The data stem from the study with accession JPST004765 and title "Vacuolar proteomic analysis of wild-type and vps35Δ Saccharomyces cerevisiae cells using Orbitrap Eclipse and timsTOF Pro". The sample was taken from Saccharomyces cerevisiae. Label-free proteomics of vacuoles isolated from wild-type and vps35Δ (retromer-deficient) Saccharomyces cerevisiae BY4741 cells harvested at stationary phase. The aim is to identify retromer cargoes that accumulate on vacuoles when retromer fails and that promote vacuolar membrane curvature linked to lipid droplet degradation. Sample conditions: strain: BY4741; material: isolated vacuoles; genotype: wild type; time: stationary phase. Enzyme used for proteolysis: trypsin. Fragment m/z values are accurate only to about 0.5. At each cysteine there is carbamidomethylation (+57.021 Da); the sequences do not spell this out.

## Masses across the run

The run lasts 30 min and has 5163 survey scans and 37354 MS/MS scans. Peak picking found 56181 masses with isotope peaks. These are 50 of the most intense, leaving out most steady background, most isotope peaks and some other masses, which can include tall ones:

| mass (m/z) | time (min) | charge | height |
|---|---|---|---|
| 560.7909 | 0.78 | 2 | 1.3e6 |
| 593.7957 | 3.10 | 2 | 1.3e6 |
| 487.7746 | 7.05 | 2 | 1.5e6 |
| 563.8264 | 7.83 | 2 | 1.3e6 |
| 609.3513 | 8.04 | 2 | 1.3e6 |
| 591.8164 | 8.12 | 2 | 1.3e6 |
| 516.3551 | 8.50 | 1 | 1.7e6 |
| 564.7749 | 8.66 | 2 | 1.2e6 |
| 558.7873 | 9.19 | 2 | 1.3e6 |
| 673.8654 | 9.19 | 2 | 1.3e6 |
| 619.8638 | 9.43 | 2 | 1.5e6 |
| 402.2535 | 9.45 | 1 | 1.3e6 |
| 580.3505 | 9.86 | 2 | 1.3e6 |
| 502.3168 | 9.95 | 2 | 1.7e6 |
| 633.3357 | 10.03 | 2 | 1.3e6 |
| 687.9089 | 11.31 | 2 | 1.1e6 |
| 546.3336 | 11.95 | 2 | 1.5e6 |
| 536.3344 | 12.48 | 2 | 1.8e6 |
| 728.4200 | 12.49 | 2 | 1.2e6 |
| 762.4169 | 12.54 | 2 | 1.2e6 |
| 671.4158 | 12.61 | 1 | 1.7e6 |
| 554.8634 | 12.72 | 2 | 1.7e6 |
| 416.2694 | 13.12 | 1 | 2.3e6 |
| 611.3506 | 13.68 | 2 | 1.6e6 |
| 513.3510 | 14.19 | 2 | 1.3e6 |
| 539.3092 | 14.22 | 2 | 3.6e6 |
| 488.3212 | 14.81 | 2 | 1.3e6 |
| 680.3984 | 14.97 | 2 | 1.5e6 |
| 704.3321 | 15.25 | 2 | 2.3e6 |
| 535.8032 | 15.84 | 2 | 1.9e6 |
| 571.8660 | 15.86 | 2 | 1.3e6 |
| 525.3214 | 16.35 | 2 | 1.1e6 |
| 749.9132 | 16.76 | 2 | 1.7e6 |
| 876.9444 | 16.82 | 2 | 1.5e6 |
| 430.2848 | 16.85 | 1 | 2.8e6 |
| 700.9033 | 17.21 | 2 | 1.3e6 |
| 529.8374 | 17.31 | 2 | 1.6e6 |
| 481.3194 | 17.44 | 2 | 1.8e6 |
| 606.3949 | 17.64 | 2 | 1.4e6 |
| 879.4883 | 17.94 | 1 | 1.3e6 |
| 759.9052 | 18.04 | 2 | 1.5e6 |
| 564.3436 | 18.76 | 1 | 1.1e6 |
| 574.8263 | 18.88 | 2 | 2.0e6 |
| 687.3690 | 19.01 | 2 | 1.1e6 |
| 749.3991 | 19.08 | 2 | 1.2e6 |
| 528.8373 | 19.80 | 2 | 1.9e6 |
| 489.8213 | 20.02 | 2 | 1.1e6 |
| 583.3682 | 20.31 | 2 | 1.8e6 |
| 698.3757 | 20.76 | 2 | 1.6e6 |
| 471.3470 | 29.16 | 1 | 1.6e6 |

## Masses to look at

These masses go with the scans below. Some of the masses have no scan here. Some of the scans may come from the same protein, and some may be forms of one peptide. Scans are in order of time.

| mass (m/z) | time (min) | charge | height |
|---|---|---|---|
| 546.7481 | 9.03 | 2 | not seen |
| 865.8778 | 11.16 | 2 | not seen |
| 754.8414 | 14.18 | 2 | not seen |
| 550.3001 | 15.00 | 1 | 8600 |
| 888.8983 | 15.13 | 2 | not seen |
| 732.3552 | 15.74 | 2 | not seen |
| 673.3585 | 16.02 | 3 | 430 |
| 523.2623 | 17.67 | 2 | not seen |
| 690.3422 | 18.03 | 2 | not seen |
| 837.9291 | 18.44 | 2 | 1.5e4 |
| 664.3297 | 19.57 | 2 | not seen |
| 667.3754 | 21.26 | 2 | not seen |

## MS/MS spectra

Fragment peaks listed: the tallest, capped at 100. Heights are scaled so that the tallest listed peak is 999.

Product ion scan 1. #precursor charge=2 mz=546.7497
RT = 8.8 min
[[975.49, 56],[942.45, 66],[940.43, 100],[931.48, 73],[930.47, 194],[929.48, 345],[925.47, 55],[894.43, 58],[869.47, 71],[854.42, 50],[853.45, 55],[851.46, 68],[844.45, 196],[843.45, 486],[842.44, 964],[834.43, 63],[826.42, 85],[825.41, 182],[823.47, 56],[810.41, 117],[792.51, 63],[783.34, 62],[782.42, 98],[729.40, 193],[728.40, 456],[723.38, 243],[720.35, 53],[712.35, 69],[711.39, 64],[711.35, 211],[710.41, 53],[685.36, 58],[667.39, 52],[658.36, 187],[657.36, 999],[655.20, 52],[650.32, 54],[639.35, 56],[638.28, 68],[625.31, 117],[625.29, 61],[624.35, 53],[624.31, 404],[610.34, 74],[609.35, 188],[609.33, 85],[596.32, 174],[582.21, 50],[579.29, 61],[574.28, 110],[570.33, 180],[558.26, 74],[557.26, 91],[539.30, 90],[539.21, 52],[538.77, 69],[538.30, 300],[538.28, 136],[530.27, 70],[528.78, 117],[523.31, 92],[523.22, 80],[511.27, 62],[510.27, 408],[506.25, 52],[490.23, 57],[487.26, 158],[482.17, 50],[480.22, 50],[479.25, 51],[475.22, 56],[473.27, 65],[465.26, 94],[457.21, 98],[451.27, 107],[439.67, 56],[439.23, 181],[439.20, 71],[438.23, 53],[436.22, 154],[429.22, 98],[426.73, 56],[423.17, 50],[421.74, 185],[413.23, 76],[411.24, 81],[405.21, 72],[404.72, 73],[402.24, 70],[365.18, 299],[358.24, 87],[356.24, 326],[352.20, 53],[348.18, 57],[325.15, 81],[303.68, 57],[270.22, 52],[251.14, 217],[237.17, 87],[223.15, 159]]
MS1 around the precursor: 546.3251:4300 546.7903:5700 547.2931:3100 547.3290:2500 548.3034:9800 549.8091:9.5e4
Match: YSNASDVHVT
Confidence: 0.99
Could also be: nothing close
Protein: Vacuolar protein sorting-associated protein 68 (VPS68, Q12016)
Annotation: 223.15: a2, 251.14: b2, 348.18: b3-17, 356.24: y3, 365.18: b3, 421.74: y8^2, 436.22: b4, 465.26: y9^2, 506.25: b5-17, 523.31: b5, 570.33: y5, 638.28: b6, 657.36: y6, 658.36: y6 13C, 710.41: y7-18, 720.35: b7-17, 728.40: y7, 729.40: y7 13C, 825.41: y8-17, 826.42: y8-17 13C, 842.44: y8, 843.45: y8 13C, 929.48: y9, 930.47: y9 13C

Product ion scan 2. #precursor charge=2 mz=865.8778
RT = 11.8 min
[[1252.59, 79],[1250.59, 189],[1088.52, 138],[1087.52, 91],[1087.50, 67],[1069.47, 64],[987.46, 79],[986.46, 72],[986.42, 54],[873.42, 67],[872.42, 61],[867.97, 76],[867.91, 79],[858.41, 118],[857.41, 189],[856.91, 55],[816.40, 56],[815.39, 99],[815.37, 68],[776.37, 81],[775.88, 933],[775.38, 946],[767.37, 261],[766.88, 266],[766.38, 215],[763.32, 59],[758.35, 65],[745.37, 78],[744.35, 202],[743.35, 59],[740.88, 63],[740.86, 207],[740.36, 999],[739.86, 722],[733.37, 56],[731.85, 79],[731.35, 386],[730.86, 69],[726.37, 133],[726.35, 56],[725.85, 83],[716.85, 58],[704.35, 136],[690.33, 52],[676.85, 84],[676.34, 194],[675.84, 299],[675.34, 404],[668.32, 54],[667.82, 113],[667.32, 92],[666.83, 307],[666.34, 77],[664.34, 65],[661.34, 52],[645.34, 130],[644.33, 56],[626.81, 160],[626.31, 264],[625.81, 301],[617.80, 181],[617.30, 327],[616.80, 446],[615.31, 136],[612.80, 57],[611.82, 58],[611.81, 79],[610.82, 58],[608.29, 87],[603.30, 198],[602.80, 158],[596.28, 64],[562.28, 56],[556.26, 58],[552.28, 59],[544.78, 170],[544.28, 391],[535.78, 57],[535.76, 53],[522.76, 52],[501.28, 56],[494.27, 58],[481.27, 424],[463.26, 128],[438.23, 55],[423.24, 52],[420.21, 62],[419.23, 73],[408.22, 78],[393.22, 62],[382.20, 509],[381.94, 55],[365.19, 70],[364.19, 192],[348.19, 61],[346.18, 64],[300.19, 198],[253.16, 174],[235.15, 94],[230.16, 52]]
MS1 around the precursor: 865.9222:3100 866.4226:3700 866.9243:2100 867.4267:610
Match: KAGNEDEAGNTYVEAY
Confidence: 0.99
Could also be: nothing close
Protein: Alpha-soluble NSF attachment protein (SEC17, P32602)
Annotation: 235.15: y2-18, 253.16: y2, 364.19: y3-18, 382.20: y3, 463.26: y4-18, 481.27: y4, 544.28: b11^2, 615.31: b6, 625.81: b12^2, 644.33: y5, 675.34: b13^2, 726.37: b7-18, 739.86: b14^2, 744.35: b7, 775.38: b15^2, 815.39: b8, 816.40: b8 13C, 872.42: b9, 986.46: b10, 987.46: y9, 1069.47: b11-18, 1087.52: b11, 1250.59: b12

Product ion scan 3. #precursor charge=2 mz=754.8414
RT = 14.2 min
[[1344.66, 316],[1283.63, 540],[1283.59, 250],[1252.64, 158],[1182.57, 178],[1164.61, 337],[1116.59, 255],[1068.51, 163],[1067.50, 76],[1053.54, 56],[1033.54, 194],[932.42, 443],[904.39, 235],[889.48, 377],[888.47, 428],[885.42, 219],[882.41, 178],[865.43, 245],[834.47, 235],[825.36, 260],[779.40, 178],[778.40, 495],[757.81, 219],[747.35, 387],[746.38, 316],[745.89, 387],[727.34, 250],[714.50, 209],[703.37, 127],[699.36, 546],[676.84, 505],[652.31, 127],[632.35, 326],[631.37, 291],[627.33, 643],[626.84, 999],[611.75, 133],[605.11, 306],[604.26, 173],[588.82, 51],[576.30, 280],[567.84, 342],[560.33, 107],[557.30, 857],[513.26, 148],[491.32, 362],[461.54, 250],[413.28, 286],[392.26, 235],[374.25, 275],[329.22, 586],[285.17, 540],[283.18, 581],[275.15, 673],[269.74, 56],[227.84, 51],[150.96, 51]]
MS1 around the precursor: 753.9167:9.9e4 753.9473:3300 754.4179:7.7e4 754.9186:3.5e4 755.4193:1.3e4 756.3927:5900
Match: GVGDLDSSM[Oxidation]AWQAR
Confidence: 0.99
Could also be: nothing close
Protein: Vacuolar protein sorting-associated protein 68 (VPS68, Q12016)
Annotation: 329.22: b4, 374.25: y3, 557.30: b6, 560.33: y4, 631.37: y5, 676.84: y12^2, 703.37: a8, 745.89: p-18^2, 778.40: y6, 779.40: y6 13C, 865.43: y7, 1067.50: y9

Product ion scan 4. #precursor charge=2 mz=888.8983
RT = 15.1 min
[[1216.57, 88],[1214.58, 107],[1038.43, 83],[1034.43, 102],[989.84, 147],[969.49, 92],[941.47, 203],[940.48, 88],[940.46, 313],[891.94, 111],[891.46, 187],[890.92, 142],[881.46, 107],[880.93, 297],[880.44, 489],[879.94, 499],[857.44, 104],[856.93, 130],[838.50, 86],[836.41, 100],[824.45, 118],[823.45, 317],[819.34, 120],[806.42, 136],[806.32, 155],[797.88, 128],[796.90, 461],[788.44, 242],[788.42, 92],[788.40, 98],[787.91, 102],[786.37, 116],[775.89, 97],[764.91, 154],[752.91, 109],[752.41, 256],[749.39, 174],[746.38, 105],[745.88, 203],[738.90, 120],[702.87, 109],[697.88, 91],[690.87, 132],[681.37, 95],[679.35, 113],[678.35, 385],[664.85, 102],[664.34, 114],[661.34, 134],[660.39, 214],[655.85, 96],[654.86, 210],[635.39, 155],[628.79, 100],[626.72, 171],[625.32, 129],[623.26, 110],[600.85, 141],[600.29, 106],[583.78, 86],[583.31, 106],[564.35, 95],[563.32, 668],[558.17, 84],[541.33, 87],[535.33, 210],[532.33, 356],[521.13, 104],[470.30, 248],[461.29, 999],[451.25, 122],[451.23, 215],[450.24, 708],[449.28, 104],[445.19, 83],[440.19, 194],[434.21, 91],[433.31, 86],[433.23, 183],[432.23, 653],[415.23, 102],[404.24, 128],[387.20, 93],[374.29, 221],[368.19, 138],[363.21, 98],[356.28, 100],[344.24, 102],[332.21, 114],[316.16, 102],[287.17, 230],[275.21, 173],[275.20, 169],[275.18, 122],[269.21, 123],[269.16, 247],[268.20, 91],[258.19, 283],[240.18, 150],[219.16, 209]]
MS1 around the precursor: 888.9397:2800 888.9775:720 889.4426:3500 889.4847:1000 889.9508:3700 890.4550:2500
Match: NATYIDEM[Oxidation]YQAWQK
Confidence: 0.99
Could also be: nothing close
Protein: 2-oxoglutarate dehydrogenase, mitochondrial (KGD1, P20967)
Annotation: 258.19: y2-17, 269.16: b3-18, 275.21: y2, 287.17: b3, 432.23: b4-18, 450.24: b4, 451.23: b4 13C, 461.29: y3, 532.33: y4, 535.33: a5, 563.32: b5, 564.35: b5 13C, 660.39: y5, 664.34: y10^2, 678.35: b6, 679.35: b6 13C, 745.88: y11^2, 806.42: y6-17, 823.45: y6, 824.45: y6 13C, 879.94: p-18^2, 1214.58: y9

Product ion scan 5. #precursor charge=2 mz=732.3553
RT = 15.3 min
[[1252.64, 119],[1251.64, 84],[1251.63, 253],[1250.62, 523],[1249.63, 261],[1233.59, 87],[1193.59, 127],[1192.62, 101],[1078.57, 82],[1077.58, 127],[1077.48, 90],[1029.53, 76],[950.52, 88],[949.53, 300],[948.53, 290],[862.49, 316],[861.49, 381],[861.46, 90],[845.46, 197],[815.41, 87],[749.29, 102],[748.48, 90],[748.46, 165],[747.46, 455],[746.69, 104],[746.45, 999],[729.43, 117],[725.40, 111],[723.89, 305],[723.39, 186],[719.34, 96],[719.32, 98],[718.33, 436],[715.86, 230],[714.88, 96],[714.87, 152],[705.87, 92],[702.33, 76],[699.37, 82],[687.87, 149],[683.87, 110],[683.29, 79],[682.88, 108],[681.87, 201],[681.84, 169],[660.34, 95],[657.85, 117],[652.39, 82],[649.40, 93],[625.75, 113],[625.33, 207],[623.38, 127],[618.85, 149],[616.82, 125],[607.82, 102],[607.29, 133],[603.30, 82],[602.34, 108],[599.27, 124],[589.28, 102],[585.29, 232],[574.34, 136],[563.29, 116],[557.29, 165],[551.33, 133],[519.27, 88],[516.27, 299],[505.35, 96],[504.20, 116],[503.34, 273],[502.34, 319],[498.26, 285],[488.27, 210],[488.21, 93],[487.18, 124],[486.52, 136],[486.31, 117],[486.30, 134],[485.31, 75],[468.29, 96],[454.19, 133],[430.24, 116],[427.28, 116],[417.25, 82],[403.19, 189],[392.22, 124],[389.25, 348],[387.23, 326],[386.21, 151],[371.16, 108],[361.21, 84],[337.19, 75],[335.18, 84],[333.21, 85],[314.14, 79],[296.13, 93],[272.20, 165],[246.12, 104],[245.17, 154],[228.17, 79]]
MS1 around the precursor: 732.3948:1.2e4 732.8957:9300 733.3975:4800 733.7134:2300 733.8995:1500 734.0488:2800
Match: TIGDESDPFLQNK
Confidence: 0.99
Could also be: nothing close
Protein: Guanine nucleotide-binding protein alpha-1 subunit (GPA1, P08539)
Annotation: 272.20: b3, 387.23: b4, 389.25: y3, 485.31: y4-17, 488.27: a5, 498.26: b5-18, 502.34: y4, 516.27: b5, 585.29: b6-18, 625.33: y11^2, 649.40: y5, 681.87: y12^2, 718.33: b7, 719.32: b7 13C, 723.39: p-18^2, 729.43: y6-17, 746.45: y6, 815.41: b8, 861.49: y7, 948.53: y8, 1077.58: y9, 1078.57: y9 13C, 1192.62: y10, 1249.63: y11

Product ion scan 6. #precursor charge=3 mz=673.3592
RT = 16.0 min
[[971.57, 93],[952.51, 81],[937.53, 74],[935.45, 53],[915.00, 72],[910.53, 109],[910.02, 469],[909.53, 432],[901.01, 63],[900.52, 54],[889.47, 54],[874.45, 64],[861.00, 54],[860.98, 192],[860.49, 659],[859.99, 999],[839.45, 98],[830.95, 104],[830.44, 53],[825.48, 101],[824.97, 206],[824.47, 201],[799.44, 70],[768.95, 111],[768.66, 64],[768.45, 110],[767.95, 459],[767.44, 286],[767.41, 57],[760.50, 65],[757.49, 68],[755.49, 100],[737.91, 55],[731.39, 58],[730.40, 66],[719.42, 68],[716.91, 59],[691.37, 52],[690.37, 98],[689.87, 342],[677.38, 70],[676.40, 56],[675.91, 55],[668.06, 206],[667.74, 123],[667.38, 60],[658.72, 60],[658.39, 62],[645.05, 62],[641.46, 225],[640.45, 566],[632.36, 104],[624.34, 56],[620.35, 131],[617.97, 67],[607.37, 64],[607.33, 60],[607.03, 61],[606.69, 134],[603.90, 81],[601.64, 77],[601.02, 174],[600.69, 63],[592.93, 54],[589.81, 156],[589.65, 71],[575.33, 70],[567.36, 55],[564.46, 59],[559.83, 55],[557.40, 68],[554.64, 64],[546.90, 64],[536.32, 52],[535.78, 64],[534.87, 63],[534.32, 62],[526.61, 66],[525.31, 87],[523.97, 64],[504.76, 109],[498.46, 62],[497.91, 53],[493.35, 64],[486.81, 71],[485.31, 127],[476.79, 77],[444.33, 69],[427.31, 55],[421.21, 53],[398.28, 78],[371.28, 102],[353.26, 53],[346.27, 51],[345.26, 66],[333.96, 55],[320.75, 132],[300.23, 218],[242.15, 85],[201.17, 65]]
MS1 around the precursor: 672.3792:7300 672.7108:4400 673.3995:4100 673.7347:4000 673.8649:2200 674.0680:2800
Match: SLVANPSHLESQDPVVLGR
Confidence: 0.99
Could also be: nothing close
Protein: 2-oxoglutarate dehydrogenase, mitochondrial (KGD1, P20967)
Annotation: 201.17: b2, 300.23: b3, 320.75: y6^2, 345.26: y3, 371.28: b4, 444.33: y4, 485.31: b5, 606.69: y11^2 or y17^3, 632.36: b12^2, 640.45: y6, 641.46: y6 13C, 667.74: p-18^3, 689.87: b13^2, 755.49: y7, 767.44: y14^2, 824.47: y15^2, 859.99: y16^2, 909.53: y17^2

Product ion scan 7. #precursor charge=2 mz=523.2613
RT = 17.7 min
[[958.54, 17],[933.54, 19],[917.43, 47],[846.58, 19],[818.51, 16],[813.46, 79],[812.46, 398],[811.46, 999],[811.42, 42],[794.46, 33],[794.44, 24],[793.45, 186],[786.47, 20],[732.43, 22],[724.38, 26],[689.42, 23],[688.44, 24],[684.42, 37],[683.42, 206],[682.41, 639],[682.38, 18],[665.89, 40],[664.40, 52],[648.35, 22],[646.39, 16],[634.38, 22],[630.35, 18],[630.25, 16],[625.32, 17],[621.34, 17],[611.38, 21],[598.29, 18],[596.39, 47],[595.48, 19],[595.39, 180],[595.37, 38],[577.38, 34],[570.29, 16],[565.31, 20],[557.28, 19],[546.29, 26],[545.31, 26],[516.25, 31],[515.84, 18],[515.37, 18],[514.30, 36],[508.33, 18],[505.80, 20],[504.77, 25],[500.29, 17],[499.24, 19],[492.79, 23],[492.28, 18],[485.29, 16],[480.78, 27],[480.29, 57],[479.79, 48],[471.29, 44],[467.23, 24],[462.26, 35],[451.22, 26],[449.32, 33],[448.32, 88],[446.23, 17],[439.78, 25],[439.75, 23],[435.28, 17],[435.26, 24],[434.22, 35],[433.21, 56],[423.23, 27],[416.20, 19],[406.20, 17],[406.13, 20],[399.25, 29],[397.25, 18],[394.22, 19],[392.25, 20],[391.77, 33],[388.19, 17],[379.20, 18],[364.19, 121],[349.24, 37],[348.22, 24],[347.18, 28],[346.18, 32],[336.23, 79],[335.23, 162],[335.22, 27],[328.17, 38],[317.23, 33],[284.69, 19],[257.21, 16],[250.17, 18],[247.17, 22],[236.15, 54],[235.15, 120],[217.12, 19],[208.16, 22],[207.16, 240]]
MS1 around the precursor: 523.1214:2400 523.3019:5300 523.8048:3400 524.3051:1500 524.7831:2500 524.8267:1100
Match: SFESFLSTK
Confidence: 0.99
Could also be: nothing close
Protein: 2-oxoglutarate dehydrogenase, mitochondrial (KGD1, P20967)
Annotation: 207.16: a2, 235.15: b2, 317.23: y3-18, 335.23: y3, 346.18: b3-18, 364.19: b3, 423.23: a4, 433.21: b4-18, 448.32: y4, 449.32: y4 13C, 451.22: b4, 577.38: y5-18, 595.39: y5, 664.40: y6-18, 682.41: y6, 683.42: y6 13C, 793.45: y7-18, 811.46: y7, 812.46: y7 13C

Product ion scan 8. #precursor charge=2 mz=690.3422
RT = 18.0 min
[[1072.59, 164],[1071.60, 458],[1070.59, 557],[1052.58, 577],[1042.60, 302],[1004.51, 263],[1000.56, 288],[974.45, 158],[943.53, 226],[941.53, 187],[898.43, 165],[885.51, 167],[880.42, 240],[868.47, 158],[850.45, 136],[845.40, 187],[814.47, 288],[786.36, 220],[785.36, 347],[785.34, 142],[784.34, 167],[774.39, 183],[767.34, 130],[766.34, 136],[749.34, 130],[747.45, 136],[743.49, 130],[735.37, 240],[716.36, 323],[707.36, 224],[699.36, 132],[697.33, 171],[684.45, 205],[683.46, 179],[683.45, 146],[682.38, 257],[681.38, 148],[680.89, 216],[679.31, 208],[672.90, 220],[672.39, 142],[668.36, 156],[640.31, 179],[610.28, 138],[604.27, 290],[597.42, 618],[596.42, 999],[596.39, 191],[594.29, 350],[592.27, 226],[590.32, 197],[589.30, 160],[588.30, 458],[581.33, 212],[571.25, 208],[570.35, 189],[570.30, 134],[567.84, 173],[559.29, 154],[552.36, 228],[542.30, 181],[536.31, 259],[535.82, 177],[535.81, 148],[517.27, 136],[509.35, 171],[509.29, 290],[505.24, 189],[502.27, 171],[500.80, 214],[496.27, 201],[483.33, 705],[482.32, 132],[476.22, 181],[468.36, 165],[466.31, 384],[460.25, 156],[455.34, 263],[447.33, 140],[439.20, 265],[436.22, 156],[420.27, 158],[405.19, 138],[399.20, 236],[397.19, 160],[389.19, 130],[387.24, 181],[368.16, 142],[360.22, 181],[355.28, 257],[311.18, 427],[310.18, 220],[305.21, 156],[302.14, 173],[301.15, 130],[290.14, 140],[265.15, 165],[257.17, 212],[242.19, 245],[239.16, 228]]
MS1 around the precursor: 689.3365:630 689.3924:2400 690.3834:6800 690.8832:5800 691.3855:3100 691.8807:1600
Match: LLQGALSSDGGAFGS
Confidence: 0.99
Could also be: nothing close
Protein: Vacuolar protein sorting-associated protein 68 (VPS68, Q12016)
Annotation: 310.18: y3, 355.28: b3, 455.34: a5, 466.31: b5-17, 483.33: b5, 596.42: b6, 610.28: y7, 681.38: p-18^2, 697.33: y8, 784.34: y9, 868.47: b9-17, 885.51: b9, 1052.58: b12-18, 1070.59: b12, 1071.60: b12 13C

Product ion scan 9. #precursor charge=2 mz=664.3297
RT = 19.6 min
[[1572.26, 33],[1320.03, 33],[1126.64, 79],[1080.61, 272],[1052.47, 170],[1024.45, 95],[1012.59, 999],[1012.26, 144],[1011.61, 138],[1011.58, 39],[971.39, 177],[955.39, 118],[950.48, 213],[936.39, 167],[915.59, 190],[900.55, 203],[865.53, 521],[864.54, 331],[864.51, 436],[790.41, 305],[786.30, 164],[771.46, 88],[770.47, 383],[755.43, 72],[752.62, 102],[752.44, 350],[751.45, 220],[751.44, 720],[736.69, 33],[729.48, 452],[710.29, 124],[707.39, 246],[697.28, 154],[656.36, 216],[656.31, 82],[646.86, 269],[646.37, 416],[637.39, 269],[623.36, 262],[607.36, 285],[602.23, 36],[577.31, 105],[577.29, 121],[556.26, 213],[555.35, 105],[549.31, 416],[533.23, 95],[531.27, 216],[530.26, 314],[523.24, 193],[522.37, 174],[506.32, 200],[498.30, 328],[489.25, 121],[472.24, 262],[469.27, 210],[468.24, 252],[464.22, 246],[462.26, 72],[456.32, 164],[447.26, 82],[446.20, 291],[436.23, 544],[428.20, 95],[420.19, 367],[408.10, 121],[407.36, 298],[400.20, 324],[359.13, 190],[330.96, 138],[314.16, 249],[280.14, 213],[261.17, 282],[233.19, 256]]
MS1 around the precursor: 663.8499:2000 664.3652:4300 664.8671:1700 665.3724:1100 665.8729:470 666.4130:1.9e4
Match: GGSDFLNDYVLK
Confidence: 0.90
Could also be: nothing close
Protein: Guanine nucleotide-binding protein alpha-1 subunit (GPA1, P08539)
Annotation: 359.13: y3, 436.23: a5, 446.20: b5-18, 447.26: b5-18 13C, 464.22: b5, 506.32: y8^2, 522.37: y4, 577.29: b6, 607.36: y10^2, 637.39: y5, 751.44: y6, 864.51: y7, 1011.61: y8, 1126.64: y9

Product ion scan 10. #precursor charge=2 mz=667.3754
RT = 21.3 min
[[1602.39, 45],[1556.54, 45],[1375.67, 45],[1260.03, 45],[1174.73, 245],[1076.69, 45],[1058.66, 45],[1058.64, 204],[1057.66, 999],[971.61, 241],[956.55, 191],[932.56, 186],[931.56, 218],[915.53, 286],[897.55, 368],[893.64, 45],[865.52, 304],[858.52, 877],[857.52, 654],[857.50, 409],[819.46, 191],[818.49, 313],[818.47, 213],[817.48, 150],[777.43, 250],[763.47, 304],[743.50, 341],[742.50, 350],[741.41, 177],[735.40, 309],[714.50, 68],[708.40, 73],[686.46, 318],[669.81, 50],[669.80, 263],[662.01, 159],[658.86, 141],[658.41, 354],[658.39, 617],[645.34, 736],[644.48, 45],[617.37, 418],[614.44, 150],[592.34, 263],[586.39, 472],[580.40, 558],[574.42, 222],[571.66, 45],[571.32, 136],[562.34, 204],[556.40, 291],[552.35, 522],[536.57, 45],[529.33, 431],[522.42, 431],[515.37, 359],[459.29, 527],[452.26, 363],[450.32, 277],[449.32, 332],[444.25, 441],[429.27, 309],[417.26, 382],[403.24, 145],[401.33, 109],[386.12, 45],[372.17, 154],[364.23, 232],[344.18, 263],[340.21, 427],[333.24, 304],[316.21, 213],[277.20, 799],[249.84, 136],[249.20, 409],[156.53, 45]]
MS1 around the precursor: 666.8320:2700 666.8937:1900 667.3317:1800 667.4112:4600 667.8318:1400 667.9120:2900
Match: YLSLDQVNLLR
Confidence: 0.99
Could also be: nothing close
Protein: Peroxisomal membrane protein PMP27 (PEX11, Q12462)
Annotation: 249.20: a2, 277.20: b2, 364.23: b3, 372.17: y6^2, 401.33: y3, 429.27: y7^2, 449.32: a4, 459.29: b4-18, 515.37: y4, 529.33: y9^2, 574.42: b5-18, 592.34: b5, 614.44: y5, 658.39: p-18^2, 742.50: y6, 819.46: b7, 857.52: y7, 915.53: b8-18, 1057.66: y9, 1058.64: y9 13C

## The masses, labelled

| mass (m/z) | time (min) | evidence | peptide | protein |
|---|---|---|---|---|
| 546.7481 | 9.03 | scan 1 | YSNASDVHVT | VPS68 |
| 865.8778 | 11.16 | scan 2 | KAGNEDEAGNTYVEAY | SEC17 |
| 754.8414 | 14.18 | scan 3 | GVGDLDSSM[Oxidation]AWQAR | VPS68 |
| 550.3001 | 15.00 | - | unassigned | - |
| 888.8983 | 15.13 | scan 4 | NATYIDEM[Oxidation]YQAWQK | KGD1 |
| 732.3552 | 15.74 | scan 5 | TIGDESDPFLQNK | GPA1 |
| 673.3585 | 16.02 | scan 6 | SLVANPSHLESQDPVVLGR | KGD1 |
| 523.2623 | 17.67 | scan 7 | SFESFLSTK | KGD1 |
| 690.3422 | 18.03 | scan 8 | LLQGALSSDGGAFGS | VPS68 |
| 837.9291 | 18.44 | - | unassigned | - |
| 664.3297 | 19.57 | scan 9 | GGSDFLNDYVLK | GPA1 |
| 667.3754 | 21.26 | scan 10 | YLSLDQVNLLR | PEX11 |

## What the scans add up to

- Scans 1, 3 and 8: 3 peptides of Vacuolar protein sorting-associated protein 68 (VPS68, Q12016). These scans cover residues 50-59 and 84-112 of its 184 residues.
- Scans 4, 6 and 7: 3 peptides of 2-oxoglutarate dehydrogenase, mitochondrial (KGD1, P20967). These scans cover residues 49-62, 257-265 and 363-381 of its 1014 residues.
- Scans 5 and 9: 2 peptides of Guanine nucleotide-binding protein alpha-1 subunit (GPA1, P08539). These scans cover residues 9-21 and 136-147 of its 472 residues.